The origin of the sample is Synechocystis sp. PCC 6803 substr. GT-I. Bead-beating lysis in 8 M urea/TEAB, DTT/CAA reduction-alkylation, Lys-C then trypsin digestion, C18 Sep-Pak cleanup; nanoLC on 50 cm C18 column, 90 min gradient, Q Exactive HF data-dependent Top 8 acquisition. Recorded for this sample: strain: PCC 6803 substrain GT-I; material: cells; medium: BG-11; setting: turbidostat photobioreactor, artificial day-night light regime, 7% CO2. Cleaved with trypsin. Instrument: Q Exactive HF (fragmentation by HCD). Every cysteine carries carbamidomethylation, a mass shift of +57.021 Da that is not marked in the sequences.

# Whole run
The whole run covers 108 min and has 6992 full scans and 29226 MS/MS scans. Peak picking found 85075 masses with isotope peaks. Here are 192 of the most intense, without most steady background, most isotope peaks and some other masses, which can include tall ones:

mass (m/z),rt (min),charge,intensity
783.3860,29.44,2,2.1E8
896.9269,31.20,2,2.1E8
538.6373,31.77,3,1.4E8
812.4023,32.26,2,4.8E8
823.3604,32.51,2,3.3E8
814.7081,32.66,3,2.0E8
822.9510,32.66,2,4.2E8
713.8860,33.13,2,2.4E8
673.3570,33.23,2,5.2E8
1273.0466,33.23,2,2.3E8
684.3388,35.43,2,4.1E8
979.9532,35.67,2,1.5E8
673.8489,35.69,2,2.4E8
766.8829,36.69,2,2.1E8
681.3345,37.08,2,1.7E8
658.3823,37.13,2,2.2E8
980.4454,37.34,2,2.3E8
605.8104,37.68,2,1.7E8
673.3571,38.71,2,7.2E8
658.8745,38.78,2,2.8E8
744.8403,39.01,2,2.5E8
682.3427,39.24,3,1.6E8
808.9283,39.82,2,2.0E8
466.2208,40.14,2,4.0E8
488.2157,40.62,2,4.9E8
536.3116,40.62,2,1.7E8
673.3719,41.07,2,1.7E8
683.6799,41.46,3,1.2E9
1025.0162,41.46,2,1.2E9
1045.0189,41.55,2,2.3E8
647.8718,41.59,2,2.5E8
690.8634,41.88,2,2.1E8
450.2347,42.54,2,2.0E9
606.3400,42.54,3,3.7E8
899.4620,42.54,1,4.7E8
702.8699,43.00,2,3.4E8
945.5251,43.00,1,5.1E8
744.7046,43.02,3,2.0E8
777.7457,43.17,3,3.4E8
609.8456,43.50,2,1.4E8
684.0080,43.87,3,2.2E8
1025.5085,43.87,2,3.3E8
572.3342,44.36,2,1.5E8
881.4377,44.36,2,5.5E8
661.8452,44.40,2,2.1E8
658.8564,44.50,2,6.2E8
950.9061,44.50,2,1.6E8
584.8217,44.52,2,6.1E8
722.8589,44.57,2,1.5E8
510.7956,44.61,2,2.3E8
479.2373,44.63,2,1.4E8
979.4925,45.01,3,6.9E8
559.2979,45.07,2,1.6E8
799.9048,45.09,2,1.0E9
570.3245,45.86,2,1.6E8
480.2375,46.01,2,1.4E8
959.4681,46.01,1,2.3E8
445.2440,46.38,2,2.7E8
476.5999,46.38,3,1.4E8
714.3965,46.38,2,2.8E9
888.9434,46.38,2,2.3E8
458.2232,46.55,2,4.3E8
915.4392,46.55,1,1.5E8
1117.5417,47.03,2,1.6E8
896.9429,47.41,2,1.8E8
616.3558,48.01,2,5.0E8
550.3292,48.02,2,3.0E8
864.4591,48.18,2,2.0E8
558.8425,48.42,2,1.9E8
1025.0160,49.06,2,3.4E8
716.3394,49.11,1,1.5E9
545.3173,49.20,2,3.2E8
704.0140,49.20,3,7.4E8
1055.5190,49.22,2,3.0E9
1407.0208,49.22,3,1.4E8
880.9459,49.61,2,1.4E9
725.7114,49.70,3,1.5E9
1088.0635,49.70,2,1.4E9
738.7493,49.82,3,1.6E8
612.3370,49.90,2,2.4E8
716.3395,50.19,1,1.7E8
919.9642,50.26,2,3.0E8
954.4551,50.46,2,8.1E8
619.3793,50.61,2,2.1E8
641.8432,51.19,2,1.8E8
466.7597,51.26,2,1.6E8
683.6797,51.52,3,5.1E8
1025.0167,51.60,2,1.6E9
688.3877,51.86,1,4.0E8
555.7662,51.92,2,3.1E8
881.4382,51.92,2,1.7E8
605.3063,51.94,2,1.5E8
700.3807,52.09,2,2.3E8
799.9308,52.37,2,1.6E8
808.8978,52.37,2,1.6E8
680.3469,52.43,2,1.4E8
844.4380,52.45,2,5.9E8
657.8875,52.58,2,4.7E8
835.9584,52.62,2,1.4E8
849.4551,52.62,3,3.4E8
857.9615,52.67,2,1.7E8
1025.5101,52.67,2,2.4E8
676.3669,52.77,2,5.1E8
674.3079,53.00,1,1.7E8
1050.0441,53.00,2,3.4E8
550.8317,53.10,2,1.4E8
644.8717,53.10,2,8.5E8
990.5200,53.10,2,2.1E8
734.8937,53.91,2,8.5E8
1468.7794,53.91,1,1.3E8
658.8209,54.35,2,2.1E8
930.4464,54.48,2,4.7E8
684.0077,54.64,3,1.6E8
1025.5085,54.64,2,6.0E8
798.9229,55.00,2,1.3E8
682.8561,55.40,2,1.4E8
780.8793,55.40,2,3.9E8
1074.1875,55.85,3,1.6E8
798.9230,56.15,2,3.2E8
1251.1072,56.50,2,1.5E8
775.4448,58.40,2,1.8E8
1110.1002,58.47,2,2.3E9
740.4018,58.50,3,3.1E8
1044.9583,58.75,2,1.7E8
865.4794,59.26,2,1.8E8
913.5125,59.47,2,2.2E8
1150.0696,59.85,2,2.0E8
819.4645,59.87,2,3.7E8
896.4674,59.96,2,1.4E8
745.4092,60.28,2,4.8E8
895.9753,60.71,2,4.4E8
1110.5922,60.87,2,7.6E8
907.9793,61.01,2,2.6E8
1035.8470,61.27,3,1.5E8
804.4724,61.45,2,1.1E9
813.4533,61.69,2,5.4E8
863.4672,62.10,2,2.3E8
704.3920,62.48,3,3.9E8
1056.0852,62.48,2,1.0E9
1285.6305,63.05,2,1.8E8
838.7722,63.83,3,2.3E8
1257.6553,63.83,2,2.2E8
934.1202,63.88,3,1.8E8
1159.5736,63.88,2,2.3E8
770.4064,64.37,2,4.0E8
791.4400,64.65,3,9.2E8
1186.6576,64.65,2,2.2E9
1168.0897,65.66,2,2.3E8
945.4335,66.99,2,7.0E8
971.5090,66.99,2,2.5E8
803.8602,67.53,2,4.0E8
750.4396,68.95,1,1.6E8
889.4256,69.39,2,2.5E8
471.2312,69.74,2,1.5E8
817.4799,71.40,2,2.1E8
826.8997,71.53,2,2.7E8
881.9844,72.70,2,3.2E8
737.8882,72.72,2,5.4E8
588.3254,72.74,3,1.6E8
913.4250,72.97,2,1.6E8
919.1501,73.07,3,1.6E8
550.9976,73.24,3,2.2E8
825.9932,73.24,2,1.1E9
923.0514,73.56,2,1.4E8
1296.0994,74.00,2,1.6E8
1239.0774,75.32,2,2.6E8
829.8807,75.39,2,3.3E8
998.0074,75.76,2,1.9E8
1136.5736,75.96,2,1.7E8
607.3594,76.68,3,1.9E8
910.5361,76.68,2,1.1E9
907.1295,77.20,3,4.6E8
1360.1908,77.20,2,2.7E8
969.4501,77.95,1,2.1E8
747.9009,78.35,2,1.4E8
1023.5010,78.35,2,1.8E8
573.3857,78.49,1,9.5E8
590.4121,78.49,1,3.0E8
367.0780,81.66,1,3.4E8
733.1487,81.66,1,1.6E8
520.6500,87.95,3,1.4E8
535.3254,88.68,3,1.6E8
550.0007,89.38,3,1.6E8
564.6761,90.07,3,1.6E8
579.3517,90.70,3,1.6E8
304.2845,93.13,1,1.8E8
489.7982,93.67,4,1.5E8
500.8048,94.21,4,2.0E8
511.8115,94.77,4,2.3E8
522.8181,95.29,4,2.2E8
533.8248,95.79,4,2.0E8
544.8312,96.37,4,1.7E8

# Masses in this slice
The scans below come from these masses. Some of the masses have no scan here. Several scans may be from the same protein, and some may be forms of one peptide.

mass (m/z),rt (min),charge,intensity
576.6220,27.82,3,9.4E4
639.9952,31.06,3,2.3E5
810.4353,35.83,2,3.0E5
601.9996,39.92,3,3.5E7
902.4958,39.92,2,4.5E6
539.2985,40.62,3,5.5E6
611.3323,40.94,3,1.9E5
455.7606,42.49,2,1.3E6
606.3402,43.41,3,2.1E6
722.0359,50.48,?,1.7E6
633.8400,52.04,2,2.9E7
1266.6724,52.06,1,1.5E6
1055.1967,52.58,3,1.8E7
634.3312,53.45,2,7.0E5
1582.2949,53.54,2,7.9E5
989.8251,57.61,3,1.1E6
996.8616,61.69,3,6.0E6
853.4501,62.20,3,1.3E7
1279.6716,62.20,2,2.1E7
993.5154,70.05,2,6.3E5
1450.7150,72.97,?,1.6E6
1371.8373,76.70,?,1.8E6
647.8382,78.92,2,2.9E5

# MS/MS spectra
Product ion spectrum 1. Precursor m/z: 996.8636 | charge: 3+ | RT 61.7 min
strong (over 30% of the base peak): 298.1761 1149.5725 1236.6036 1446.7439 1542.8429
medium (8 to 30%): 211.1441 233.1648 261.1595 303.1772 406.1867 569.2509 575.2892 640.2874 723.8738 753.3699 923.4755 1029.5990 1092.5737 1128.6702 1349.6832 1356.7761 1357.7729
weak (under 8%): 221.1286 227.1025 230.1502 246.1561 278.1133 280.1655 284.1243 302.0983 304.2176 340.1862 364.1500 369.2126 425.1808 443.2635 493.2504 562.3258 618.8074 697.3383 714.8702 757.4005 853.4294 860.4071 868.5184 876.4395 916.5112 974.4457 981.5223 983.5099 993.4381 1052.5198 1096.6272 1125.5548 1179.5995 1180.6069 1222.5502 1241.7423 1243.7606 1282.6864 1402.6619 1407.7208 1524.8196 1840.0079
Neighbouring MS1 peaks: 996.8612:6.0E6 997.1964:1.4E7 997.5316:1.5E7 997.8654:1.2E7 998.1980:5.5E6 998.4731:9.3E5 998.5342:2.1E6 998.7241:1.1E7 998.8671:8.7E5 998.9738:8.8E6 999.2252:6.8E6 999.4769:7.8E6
Assigned peaks:
- 211.1441: int PL
- 227.1025: int PE
- 230.1502: int TK
- 233.1648: a(2)+
- 246.1561: y(2)+
- 261.1595: b(2)+
- 280.1655: int PLS-H2O
- 284.1243: int GEP
- 298.1761: int PLS
- 302.0983: int DGE
- 340.1862: int PEI
- 406.1867: y(3)+
- 443.2635: b(4)-H2O+
- 562.3258: b(5)+
- 569.2509: y(4)+
- 575.2892: y(10)++
- 618.8074: y(11)++
- 640.2874: y(5)+
- 714.8702: y(13)-H2O++
- 723.8738: y(13)++
- 753.3699: y(6)+
- 916.5112: b(8)+
- 923.4755: y(8)+
- 1029.5990: b(9)+
- 1052.5198: y(9)+
- 1128.6702: b(10)+
- 1149.5725: y(10)+
- 1236.6036: y(11)+
- 1241.7423: b(11)+
- 1349.6832: y(12)+
- 1356.7761: b(12)+
- 1357.7729: b(12)+ iso1
- 1446.7439: y(13)+
- 1524.8196: b(14)-H2O+
- 1542.8429: b(14)+
- 1840.0079: b(17)+
Putative peptide: FISLTKPEIVIDGEPLSPEGLIAYCAR
Reliability: 99%

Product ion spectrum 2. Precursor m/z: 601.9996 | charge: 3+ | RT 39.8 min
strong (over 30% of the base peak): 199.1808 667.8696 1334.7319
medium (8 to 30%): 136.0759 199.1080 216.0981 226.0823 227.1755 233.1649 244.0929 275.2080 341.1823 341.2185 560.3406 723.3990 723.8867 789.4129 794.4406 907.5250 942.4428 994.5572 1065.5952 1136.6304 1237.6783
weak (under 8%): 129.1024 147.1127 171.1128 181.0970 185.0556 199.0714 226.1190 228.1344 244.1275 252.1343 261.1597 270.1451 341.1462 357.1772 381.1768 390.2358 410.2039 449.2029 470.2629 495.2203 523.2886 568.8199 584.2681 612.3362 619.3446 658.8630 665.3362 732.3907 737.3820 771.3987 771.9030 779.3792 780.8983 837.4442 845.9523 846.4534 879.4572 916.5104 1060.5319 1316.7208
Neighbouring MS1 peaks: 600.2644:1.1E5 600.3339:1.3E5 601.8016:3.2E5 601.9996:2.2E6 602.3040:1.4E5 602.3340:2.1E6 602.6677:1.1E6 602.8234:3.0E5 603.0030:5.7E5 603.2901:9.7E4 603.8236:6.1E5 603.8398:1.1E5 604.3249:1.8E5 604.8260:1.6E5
Assigned peaks:
- 129.1024: y(1)-H2O+
- 136.0759: imm Y
- 147.1127: y(1)+
- 171.1128: int GL
- 181.0970: int PT-H2O
- 199.1080: int PT
- 199.1808: a(2)+
- 216.0981: int NE-CO
- 226.0823: int NE-H2O
- 227.1755: b(2)+
- 228.1344: int IN
- 244.0929: int NE
- 244.1275: int DK
- 252.1343: int PTA-H2O
- 270.1451: int PTA
- 275.2080: y(2)+
- 341.1462: int NEP
- 341.1823: int PTAA
- 341.2185: b(3)+
- 357.1772: int INE
- 390.2358: y(3)+
- 449.2029: int YGLD
- 470.2629: b(4)+
- 560.3406: y(5)+
- 568.8199: y(11)++
- 619.3446: y(12)++
- 658.8630: y(13)-H2O++
- 667.8696: y(13)++
- 723.3990: y(6)+
- 732.3907: y(14)++
- 780.8983: y(15)-NH3++
- 789.4129: y(15)++
- 794.4406: y(7)+
- 837.4442: y(16)-NH3++
- 845.9523: y(16)++
- 846.4534: y(16)++ iso1
- 879.4572: b(9)-H2O+
- 907.5250: y(8)+
- 994.5572: y(9)+
- 1065.5952: y(10)+
- 1136.6304: y(11)+
- 1237.6783: y(12)+
- 1316.7208: y(13)-H2O+
- 1334.7319: y(13)+
Putative peptide: IINEPTAASLAYGLDKK
Reliability: 99%

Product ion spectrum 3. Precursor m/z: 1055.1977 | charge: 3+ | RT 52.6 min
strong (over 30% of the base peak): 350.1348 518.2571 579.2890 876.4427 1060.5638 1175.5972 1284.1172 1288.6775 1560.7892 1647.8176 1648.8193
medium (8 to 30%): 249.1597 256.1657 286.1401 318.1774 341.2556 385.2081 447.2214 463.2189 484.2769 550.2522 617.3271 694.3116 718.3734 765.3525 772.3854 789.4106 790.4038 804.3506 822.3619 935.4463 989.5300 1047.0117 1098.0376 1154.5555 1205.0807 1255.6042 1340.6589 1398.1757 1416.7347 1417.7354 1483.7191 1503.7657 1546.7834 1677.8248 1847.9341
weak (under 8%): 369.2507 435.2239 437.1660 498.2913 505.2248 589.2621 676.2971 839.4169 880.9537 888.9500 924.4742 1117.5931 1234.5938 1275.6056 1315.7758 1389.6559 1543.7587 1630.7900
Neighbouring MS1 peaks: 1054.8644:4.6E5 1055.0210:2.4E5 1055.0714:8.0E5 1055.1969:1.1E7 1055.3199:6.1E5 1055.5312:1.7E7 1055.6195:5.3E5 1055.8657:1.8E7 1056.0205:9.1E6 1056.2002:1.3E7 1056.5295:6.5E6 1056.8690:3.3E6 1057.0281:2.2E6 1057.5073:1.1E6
Assigned peaks:
- 256.1657: b(3)+
- 286.1401: int GID
- 341.2556: a(4)+
- 369.2507: b(4)+
- 385.2081: int VGID
- 484.2769: b(5)+
- 579.2890: y(5)+
- 694.3116: y(6)+
- 765.3525: y(7)+
- 839.4169: y(16)++
- 888.9500: y(17)++
- 924.4742: y(18)++
- 1154.5555: y(22)++
- 1175.5972: y(11)+
- 1205.0807: y(23)++
- 1255.6042: y(24)++
- 1275.6056: y(25)-NH3++
- 1284.1172: y(25)++
- 1340.6589: y(26)++
- 1389.6559: y(27)-NH3++
- 1398.1757: y(27)++
- 1417.7354: y(14)+
- 1546.7834: y(15)+
- 1677.8248: y(16)+
- 1847.9341: y(18)+
Putative peptide: VVGIDLGTTNSCVAVMEGGKPTVIAN(deam)AEGFR
Reliability: 99%

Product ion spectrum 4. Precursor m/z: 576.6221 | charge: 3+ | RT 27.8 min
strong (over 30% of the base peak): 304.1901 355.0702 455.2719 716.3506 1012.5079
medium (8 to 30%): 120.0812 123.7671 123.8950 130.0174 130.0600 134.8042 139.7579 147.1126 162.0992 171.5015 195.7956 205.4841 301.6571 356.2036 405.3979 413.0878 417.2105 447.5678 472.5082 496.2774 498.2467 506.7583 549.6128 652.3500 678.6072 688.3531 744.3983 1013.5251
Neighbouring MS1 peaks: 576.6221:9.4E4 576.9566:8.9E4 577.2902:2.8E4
Assigned peaks:
- 120.0812: imm F
- 147.1126: y(1)+
- 301.6571: b(5)++
- 356.2036: b(3)+
- 455.2719: b(4)+
- 496.2774: y(4)+
- 498.2467: y(9)-NH3++
- 506.7583: y(9)++
- 652.3500: b(6)-CH4SO+
- 688.3531: a(6)+
- 716.3506: b(6)+
- 744.3983: y(6)+
- 1012.5079: y(9)+
Putative peptide: RQAVM(ox)NPGNTFYSVK
Reliability: 99%

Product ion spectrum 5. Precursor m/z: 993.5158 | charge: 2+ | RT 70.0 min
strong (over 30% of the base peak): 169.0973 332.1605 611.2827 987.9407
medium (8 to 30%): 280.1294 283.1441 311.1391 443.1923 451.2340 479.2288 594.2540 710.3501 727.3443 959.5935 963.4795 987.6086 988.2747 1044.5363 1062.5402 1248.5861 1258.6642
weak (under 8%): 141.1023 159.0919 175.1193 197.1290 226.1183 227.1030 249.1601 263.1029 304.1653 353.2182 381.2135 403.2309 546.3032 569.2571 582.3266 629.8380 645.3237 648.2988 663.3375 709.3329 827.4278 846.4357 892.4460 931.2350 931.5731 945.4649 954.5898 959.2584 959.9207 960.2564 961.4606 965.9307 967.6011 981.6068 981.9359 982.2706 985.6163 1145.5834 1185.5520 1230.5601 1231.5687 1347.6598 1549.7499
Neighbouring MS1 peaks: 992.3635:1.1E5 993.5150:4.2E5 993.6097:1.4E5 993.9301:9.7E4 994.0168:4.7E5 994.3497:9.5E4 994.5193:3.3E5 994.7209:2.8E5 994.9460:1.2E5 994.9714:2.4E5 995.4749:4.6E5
Assigned peaks:
- 249.1601: a(2)+
- 263.1029: y(2)-NH3+
- 280.1294: y(2)+
- 332.1605: int PAY
- 443.1923: y(3)+
- 479.2288: int PAYF
- 594.2540: y(5)-NH3+
- 611.2827: y(5)+
- 645.3237: b(6)-H2O+
- 663.3375: b(6)+
- 710.3501: y(6)+
- 892.4460: b(8)+
- 945.4649: b(9)-H2O+
- 963.4795: b(9)+
- 1044.5363: b(10)-H2O+
- 1062.5402: b(10)+
- 1258.6642: b(12)-H2O+
Putative peptide: YLGETVTQAVITVPAYFN
Reliability: 90%

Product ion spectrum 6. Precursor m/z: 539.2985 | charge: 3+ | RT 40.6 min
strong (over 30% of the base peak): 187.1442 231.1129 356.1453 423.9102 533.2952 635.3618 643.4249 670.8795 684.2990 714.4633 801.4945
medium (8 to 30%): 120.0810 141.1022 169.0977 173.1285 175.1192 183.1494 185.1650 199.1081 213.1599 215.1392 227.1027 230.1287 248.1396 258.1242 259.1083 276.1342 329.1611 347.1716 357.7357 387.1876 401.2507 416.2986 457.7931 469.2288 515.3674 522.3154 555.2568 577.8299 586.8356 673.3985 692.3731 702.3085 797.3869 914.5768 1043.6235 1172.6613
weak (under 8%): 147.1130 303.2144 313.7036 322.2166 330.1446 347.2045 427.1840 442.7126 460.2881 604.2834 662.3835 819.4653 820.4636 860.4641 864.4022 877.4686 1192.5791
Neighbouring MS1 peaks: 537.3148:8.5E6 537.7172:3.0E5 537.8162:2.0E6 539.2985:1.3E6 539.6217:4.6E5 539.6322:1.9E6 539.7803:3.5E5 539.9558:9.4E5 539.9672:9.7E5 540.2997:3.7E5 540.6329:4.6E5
Assigned peaks:
- 120.0810: imm F
- 141.1022: int AP-CO
- 147.1130: y(1)+
- 169.0977: int AP
- 185.1650: int VL-CO
- 199.1081: int PE-CO
- 213.1599: int VL
- 227.1027: int PE
- 248.1396: a(2)+
- 258.1242: b(2)-H2O+
- 259.1083: b(2)-NH3+
- 276.1342: b(2)+
- 303.2144: y(2)+
- 313.7036: y(5)-NH3++
- 322.2166: y(5)++
- 329.1611: b(3)-H2O+
- 330.1446: b(3)-NH3+
- 347.1716: b(3)+
- 356.1453: int PEE
- 357.7357: y(6)++
- 401.2507: y(7)++
- 416.2986: y(3)+
- 423.9102: y(11)+++
- 427.1840: int APEE
- 457.7931: y(8)++
- 469.2288: int PEEI
- 515.3674: y(4)+
- 522.3154: y(9)++
- 533.2952: prec-H2O+++
- 555.2568: b(5)-H2O+
- 577.8299: y(10)-H2O++
- 586.8356: y(10)++
- 635.3618: y(11)++
- 643.4249: y(5)+
- 670.8795: y(12)++
- 684.2990: b(6)-H2O+
- 702.3085: b(6)+
- 714.4633: y(6)+
- 797.3869: b(7)-H2O+
- 801.4945: y(7)+
- 914.5768: y(8)+
- 1043.6235: y(9)+
- 1172.6613: y(10)+
Putative peptide: QFAPEEISAQVLRK
Reliability: 99%
Probably co-isolated: TIPLDEAGGTTTLTAR (3+, m/z 539.62): y(1)+ 175.1192, b(2)+ 215.1392, y(3)+ 347.2045, y(4)+ 460.2881, y(6)+ 662.3835, y(9)+ 877.4686, y(12)+ 1192.5791

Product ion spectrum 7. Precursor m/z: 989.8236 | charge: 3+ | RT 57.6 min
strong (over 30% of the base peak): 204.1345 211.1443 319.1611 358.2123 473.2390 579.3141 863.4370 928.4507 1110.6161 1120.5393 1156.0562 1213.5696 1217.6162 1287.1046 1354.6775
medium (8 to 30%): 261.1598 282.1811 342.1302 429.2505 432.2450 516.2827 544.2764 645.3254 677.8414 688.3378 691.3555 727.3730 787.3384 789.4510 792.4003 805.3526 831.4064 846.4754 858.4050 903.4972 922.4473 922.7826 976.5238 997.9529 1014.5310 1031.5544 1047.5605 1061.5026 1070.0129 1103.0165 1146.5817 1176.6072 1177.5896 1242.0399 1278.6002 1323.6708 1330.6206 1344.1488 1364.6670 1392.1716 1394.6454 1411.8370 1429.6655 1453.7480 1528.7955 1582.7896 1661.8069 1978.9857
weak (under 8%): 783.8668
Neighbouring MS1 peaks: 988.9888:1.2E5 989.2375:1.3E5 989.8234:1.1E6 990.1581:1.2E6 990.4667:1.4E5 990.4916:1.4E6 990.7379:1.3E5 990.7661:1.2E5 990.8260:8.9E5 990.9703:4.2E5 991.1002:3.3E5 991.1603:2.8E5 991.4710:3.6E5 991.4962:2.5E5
Assigned peaks: no ion series assigned
Putative peptide: no confident match
Several fragments fit a peptide of similar m/z: EVSPDEFEAIATANFSPR (2+, m/z 990.47): y(6)+ 691.3555, y(7)+ 792.4003, y(8)+ 863.4370, y(9)+ 976.5238, y(10)+ 1047.5605, y(11)+ 1176.6072, y(12)+ 1323.6708

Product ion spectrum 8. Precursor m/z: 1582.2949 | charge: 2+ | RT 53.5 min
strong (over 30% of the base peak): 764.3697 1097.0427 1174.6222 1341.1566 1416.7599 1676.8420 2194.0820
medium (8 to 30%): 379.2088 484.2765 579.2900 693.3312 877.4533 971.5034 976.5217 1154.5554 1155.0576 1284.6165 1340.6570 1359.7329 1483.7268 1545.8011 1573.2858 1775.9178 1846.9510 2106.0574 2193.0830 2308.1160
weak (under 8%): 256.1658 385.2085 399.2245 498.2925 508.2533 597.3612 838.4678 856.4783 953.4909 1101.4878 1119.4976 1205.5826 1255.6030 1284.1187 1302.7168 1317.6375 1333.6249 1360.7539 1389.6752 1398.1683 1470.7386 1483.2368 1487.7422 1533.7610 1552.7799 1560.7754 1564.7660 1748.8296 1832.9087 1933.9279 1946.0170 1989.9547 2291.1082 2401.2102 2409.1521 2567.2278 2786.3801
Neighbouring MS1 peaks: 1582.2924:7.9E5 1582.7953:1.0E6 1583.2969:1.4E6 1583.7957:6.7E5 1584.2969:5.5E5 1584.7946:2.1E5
The same neutral mass as scan 3, in a different charge state. A modification may sit on another residue here, which would move the fragments between the two sites. Shared peaks include that scan's b(3)+, b(5)+, y(5)+, y(22)++, y(24)++, y(25)++, y(26)++ and y(27)++.
Assigned peaks:
- 256.1658: b(3)+
- 379.2088: y(3)+
- 385.2085: int VGID
- 399.2245: int GIDL
- 484.2765: b(5)+
- 508.2533: y(4)+
- 579.2900: y(5)+
- 597.3612: b(6)+
- 693.3312: y(6)+
- 764.3697: y(7)+
- 838.4678: b(9)-H2O+
- 856.4783: b(9)+
- 877.4533: y(8)+
- 953.4909: b(10)-H2O+
- 971.5034: b(10)+
- 976.5217: y(9)+
- 1097.0427: y(21)++
- 1154.5554: y(22)++
- 1155.0576: y(22)++ iso1
- 1174.6222: y(11)+
- 1255.6030: y(24)++
- 1284.1187: y(25)++
- 1284.6165: y(25)++ iso1
- 1302.7168: y(12)+
- 1317.6375: b(13)+
- 1340.6570: y(26)++
- 1341.1566: y(26)++ iso1
- 1359.7329: y(13)+
- 1398.1683: y(27)++
- 1416.7599: y(14)+
- 1483.2368: y(29)++
- 1483.7268: y(29)++ iso1
- 1487.7422: b(15)+
- 1545.8011: y(15)+
- 1573.2858: prec-H2O++
- 1676.8420: y(16)+
- 1775.9178: y(17)+
- 1846.9510: y(18)+
- 1946.0170: y(19)+
- 1989.9547: b(20)+
- 2106.0574: y(20)+
- 2193.0830: y(21)+
- 2194.0820: y(21)+ iso1
- 2308.1160: y(22)+
- 2409.1521: y(23)+
- 2567.2278: y(25)+
Putative peptide: VVGIDLGTTN(deam)SCVAVMEGGKPTVIANAEGFR
Reliability: 99%

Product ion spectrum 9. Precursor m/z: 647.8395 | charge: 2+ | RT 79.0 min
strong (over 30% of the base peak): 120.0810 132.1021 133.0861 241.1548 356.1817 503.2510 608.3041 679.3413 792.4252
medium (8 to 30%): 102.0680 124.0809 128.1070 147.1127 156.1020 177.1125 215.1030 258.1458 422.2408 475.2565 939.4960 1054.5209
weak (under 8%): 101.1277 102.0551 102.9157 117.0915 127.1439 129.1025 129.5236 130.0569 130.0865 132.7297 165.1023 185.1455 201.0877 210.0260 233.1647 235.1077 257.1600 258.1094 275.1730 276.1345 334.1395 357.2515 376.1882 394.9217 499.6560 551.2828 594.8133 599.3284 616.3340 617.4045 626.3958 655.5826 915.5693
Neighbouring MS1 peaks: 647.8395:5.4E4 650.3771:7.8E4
Assigned peaks:
- 102.0551: imm E
- 120.0810: imm F
- 129.1025: y(1)-H2O+
- 130.0865: y(1)-NH3+
- 147.1127: y(1)+
- 215.1030: int VD
- 241.1548: b(2)+
- 257.1600: y(2)-H2O+
- 258.1094: int AGE
- 258.1458: y(2)-NH3+
- 275.1730: y(2)+
- 276.1345: int FQ
- 334.1395: int GEF
- 356.1817: b(3)+
- 376.1882: int DFL
- 422.2408: y(3)+
- 475.2565: a(4)+
- 503.2510: b(4)+
- 551.2828: y(4)+
- 608.3041: y(5)+
- 616.3340: b(5)+
- 679.3413: y(6)+
- 792.4252: y(7)+
- 939.4960: y(8)+
- 1054.5209: y(9)+
Putative peptide: (fo)-IVDFLAGEFQK
Reliability: 90%

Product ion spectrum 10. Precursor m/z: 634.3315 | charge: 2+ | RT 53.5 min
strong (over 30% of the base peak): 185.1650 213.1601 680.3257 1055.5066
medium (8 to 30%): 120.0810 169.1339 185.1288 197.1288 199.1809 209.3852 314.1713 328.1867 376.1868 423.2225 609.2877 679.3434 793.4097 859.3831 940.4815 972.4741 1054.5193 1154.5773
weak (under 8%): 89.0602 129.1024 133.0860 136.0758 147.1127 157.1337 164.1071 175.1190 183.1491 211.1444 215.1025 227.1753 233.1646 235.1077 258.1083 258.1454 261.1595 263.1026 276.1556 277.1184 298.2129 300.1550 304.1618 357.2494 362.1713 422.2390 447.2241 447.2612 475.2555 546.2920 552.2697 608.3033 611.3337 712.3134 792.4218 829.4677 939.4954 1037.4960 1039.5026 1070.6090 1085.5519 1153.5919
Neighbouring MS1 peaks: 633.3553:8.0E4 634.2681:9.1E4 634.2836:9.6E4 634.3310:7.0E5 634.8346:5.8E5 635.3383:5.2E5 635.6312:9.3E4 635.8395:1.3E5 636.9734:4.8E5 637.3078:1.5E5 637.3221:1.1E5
Assigned peaks:
- 120.0810: imm F
- 129.1024: y(1)-H2O+
- 147.1127: y(1)+
- 157.1337: int LA-CO
- 185.1288: int LA
- 185.1650: a(2)+
- 213.1601: b(2)+
- 215.1025: int VD
- 233.1646: int FL-CO
- 235.1077: int DF-CO
- 258.1083: int AGE
- 258.1454: y(2)-H2O+
- 261.1595: int FL
- 263.1026: int DF
- 276.1556: y(2)+
- 277.1184: int EF
- 328.1867: b(3)+
- 362.1713: int VDF
- 376.1868: int DFL
- 423.2225: y(3)+
- 447.2241: int DFLA
- 447.2612: a(4)+
- 475.2555: b(4)+
- 552.2697: y(4)+
- 609.2877: y(5)+
- 680.3257: y(6)+
- 793.4097: y(7)+
- 940.4815: y(8)+
- 1037.4960: y(9)-H2O+
- 1055.5066: y(9)+
- 1154.5773: y(10)+
Putative peptide: IVDFLAGEFQ(deam)K
Reliability: 99%

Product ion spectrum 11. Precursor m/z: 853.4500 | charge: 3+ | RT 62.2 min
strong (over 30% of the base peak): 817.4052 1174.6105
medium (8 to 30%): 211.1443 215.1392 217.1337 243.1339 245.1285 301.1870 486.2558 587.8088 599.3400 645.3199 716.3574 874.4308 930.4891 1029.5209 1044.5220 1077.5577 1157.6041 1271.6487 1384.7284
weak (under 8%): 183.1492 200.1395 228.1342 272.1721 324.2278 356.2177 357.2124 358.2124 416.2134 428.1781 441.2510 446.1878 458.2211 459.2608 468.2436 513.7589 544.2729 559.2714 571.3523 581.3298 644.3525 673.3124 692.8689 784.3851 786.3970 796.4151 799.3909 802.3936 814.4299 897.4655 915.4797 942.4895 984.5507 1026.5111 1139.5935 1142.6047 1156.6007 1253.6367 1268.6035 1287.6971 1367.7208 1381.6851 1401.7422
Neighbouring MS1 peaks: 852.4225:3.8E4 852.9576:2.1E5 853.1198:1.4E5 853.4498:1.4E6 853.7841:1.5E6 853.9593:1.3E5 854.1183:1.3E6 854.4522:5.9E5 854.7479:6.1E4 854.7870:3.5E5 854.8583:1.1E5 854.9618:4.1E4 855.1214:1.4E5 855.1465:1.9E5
Assigned peaks:
- 183.1492: int LP-CO
- 200.1395: int IN-CO
- 211.1443: int LP
- 215.1392: a(2)+
- 217.1337: int PF-CO
- 228.1342: int IN
- 243.1339: b(2)+
- 245.1285: int PF
- 301.1870: y(3)+
- 356.2177: b(3)+
- 357.2124: int LSGV
- 358.2124: int LPF
- 416.2134: y(4)+
- 446.1878: int SQTE
- 458.2211: int TEIN
- 459.2608: int PFIT
- 544.2729: y(5)+
- 581.3298: b(6)-H2O+
- 587.8088: y(11)++
- 599.3400: b(6)+
- 644.3525: y(12)++
- 645.3199: y(6)+
- 716.3574: y(7)+
- 796.4151: b(8)-H2O+
- 799.3909: y(8)-H2O+
- 814.4299: b(8)+
- 817.4052: y(8)+
- 897.4655: b(9)-H2O+
- 915.4797: b(9)+
- 930.4891: y(9)+
- 1026.5111: b(10)-H2O+
- 1044.5220: b(10)+
- 1077.5577: y(10)+
- 1139.5935: b(11)-H2O+
- 1156.6007: y(11)-H2O+
- 1157.6041: b(11)+
- 1174.6105: y(11)+
- 1253.6367: b(12)-H2O+
- 1271.6487: b(12)+
- 1287.6971: y(12)+
- 1384.7284: b(13)+
- 1401.7422: y(13)+
Putative peptide: IELSGVSQTEINLPFITATQDGPK
Reliability: 99%

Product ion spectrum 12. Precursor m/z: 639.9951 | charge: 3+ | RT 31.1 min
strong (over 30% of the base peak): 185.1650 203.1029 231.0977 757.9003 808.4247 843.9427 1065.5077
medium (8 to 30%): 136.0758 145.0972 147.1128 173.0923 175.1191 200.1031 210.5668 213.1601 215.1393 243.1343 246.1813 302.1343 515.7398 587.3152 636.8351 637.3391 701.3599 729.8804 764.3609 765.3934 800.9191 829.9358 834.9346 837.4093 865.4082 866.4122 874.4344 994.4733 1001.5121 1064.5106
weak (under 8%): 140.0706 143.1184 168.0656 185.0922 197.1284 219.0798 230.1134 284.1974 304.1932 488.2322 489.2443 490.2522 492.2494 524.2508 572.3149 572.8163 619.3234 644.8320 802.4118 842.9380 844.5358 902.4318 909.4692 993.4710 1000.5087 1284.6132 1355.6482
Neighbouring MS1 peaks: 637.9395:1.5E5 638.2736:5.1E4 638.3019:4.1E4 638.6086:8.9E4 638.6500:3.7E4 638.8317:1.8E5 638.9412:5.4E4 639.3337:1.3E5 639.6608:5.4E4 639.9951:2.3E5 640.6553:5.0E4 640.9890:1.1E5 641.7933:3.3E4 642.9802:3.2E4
Assigned peaks:
- 175.1191: y(1)+
- 203.1029: a(2)+
- 231.0977: b(2)+
- 302.1343: b(3)+
- 572.3149: y(9)++
- 572.8163: y(9)++ iso1
- 636.8351: y(10)++
- 637.3391: y(10)++ iso1
- 701.3599: y(11)++
- 757.9003: y(12)++
- 808.4247: y(13)++
- 834.9346: y(14)-H2O++
- 843.9427: y(14)++
Putative peptide: TEATLEEQIREQQSVR picked at isotope +1
Reliability: 90%

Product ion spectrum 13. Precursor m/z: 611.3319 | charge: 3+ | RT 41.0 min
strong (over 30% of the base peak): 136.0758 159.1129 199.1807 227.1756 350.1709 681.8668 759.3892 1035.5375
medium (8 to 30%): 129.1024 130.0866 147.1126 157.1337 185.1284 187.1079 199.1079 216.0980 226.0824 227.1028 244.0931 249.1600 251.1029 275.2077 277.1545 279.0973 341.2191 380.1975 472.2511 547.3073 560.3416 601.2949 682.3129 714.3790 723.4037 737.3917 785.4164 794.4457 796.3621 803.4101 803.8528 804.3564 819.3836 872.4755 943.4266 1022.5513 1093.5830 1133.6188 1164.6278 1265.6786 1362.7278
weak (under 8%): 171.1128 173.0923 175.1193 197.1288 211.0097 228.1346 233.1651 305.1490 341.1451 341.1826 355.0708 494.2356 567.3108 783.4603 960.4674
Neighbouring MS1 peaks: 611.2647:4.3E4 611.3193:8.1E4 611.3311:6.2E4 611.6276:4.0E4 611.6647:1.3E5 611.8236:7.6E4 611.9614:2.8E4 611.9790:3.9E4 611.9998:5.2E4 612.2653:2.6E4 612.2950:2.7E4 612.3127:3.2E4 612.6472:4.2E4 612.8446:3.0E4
Compared with scan 2, this peptide measures about 28.00 Da heavier. Shared peaks include scan 2's b(2)+, b(3)+, y(1)+, y(2)+, y(5)+, y(6)+ and y(7)+. Shifted by that mass: that scan's y(9)+ to 1022.5513, y(10)+ to 1093.5830, y(11)+ to 1164.6278, y(12)+ to 1265.6786, y(13)+ to 1362.7278.
Assigned peaks:
- 129.1024: y(1)-H2O+
- 130.0866: y(1)-NH3+
- 136.0758: imm Y
- 147.1126: y(1)+
- 157.1337: int LA-CO
- 171.1128: int GL
- 173.0923: int TA
- 185.1284: int LA
- 187.1079: y(3)-NH3++
- 199.1079: int PT
- 199.1807: a(2)+
- 216.0980: int NE-CO
- 226.0824: int NE-H2O
- 227.1028: int EP
- 227.1756: b(2)+
- 228.1346: int IN
- 244.0931: int NE
- 275.2077: y(2)+
- 341.1451: int NEP
- 341.1826: int PTAA
- 341.2191: b(3)+
- 560.3416: y(5)+
- 567.3108: b(5)+
- 681.8668: y(13)++
- 723.4037: y(6)+
- 794.4457: y(7)+
- 803.4101: y(15)++
- 1022.5513: y(9)+
- 1093.5830: y(10)+
- 1164.6278: y(11)+
- 1265.6786: y(12)+
- 1362.7278: y(13)+
Putative peptide: IINEPTAAS(fo)LAYGLDKK
Reliability: 85%

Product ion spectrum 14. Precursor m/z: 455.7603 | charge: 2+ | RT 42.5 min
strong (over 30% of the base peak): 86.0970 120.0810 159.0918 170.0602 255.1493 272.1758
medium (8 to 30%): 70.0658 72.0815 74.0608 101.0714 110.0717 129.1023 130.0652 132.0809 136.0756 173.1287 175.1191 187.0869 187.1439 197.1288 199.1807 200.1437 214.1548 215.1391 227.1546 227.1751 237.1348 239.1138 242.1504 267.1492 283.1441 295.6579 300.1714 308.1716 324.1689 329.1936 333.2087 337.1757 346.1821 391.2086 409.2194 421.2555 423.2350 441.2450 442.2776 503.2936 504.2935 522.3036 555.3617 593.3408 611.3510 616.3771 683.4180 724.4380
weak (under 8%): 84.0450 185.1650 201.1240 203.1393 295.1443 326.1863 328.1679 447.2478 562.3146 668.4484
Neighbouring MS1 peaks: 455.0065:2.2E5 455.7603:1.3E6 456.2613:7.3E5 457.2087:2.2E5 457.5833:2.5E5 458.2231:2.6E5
Assigned peaks:
- 84.0450: imm Q-NH3
- 86.0970: imm L/I
- 101.0714: imm Q
- 120.0810: imm F
- 175.1191: y(1)+
- 267.1492: a(2)+
- 295.1443: b(2)+
- 447.2478: prec-NH3++
- 503.2936: y(4)+
- 616.3771: y(5)+
Putative peptide: FFISQIR
Reliability: 95%
Probably co-isolated: ILQIIPGR (2+, m/z 455.30): b(2)+ 227.1751, y(3)+ 329.1936, y(4)+ 442.2776, y(5)+ 555.3617, y(6)+ 683.4180

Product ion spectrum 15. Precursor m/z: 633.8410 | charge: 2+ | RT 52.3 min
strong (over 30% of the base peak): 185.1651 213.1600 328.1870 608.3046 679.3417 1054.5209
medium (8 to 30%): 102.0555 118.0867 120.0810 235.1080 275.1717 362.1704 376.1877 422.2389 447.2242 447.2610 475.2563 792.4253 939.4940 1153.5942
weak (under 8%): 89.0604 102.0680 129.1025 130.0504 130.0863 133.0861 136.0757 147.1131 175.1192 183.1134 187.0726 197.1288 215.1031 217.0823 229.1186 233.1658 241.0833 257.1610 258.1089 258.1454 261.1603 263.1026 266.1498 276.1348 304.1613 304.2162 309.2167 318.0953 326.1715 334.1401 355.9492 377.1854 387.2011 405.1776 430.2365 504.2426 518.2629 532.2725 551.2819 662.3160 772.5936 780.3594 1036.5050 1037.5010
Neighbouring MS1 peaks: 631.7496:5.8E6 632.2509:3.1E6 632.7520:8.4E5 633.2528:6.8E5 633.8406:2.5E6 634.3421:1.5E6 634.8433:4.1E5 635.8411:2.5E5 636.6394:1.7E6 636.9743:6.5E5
Against scan 10, this peptide measures about 0.98 Da lighter. Recurring here: that scan's b(2)+, b(3)+, b(4)+ and y(1)+. Moved by the same mass: that scan's y(2)+ to 275.1717, y(3)+ to 422.2389, y(4)+ to 551.2819, y(5)+ to 608.3046, y(6)+ to 679.3417.
Assigned peaks:
- 102.0555: imm E
- 120.0810: imm F
- 129.1025: y(1)-H2O+
- 130.0863: y(1)-NH3+
- 147.1131: y(1)+
- 185.1651: a(2)+
- 187.0726: int GE
- 213.1600: b(2)+
- 215.1031: int VD
- 233.1658: int FL-CO
- 235.1080: int DF-CO
- 257.1610: y(2)-H2O+
- 258.1089: int AGE
- 258.1454: y(2)-NH3+
- 261.1603: int FL
- 263.1026: int DF
- 275.1717: y(2)+
- 276.1348: int FQ
- 328.1870: b(3)+
- 334.1401: int GEF
- 362.1704: int VDF
- 376.1877: int DFL
- 405.1776: int EFQ
- 422.2389: y(3)+
- 447.2242: int DFLA
- 447.2610: a(4)+
- 475.2563: b(4)+
- 551.2819: y(4)+
- 608.3046: y(5)+
- 662.3160: y(6)-NH3+
- 679.3417: y(6)+
- 792.4253: y(7)+
- 939.4940: y(8)+
- 1036.5050: y(9)-H2O+
- 1037.5010: y(9)-NH3+
- 1054.5209: y(9)+
- 1153.5942: y(10)+
Putative peptide: IVDFLAGEFQK
Reliability: 99%

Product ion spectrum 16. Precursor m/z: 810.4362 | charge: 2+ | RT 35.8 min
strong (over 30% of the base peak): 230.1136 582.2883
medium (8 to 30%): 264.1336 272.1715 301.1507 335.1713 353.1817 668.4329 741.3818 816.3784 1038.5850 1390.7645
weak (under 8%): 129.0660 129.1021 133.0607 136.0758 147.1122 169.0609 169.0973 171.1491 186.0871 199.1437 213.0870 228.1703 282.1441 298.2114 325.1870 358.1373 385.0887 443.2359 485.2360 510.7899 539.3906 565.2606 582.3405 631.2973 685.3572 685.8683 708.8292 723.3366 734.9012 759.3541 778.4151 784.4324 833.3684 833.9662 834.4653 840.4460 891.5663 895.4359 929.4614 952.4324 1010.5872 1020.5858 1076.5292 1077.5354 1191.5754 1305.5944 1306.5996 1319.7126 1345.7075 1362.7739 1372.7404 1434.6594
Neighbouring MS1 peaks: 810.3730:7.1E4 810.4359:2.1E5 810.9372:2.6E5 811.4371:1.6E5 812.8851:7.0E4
Assigned peaks:
- 133.0607: y(1)+
- 169.0973: int AP
- 171.1491: a(2)+
- 199.1437: b(2)+
- 213.0870: y(2)-NH3+
- 228.1703: int VK
- 230.1136: y(2)+
- 264.1336: int PPS-H2O
- 282.1441: int PPS
- 298.2114: b(3)+
- 301.1507: y(3)+
- 353.1817: int SAPP
- 485.2360: y(5)+
- 510.7899: b(10)-H2O++
- 539.3906: b(5)+
- 565.2606: y(6)-NH3+
- 582.2883: y(6)+
- 668.4329: b(6)+
- 723.3366: y(8)-NH3+
- 952.4324: y(10)+
- 1010.5872: a(10)+
- 1038.5850: b(10)+
- 1319.7126: b(13)+
- 1372.7404: b(14)-H2O+
- 1390.7645: b(14)+
Putative peptide: VVVKIEPDSAPPSAPN
Reliability: 99%

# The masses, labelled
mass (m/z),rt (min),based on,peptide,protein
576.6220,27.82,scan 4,RQAVM(ox)NPGNTFYSVK,dnaK2
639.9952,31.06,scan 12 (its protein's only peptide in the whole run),TEATLEEQIREQQSVR picked at isotope +1,Sll1481 protein (P74617) (rests on one peptide)
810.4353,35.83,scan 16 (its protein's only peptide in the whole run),VVVKIEPDSAPPSAPN,Sll1481 protein (P74617) (rests on one peptide)
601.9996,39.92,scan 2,IINEPTAASLAYGLDKK,dnaK2
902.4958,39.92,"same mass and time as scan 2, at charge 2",IINEPTAASLAYGLDKK,dnaK2
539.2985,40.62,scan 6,QFAPEEISAQVLRK,dnaK2
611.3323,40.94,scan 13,IINEPTAAS(fo)LAYGLDKK,dnaK2
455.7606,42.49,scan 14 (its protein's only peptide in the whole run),FFISQIR,Slr0489 protein (Q55180) (rests on one peptide)
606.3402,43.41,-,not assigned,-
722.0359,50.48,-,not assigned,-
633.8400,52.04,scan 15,IVDFLAGEFQK,dnaK2
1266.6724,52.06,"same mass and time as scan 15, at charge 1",IVDFLAGEFQK,dnaK2
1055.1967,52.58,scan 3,VVGIDLGTTNSCVAVMEGGKPTVIAN(deam)AEGFR,dnaK2
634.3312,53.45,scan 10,IVDFLAGEFQ(deam)K,dnaK2
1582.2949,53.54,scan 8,VVGIDLGTTN(deam)SCVAVMEGGKPTVIANAEGFR,dnaK2
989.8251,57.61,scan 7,not assigned,-
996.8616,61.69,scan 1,FISLTKPEIVIDGEPLSPEGLIAYCAR,thyX
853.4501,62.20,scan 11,IELSGVSQTEINLPFITATQDGPK,dnaK2
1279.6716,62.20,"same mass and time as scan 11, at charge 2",IELSGVSQTEINLPFITATQDGPK,dnaK2
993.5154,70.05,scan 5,YLGETVTQAVITVPAYFN,dnaK2
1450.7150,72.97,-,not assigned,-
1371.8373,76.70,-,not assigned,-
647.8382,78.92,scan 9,(fo)-IVDFLAGEFQK,dnaK2

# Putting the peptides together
- Scans 2, 3, 4, 5, 6, 8, 9, 10, 11, 13 and 15: 7 peptides of Chaperone protein DnaK2 (dnaK2, P22358). These scans cover residues 4-34, 56-70, 109-122, 130-147, 168-184, 231-241 and 266-289 of its 636 residues.
- Scans 12 and 16: 2 peptides of Sll1481 protein (sll1481, P74617). These scans cover residues 247-262 and 436-451 of its 451 residues.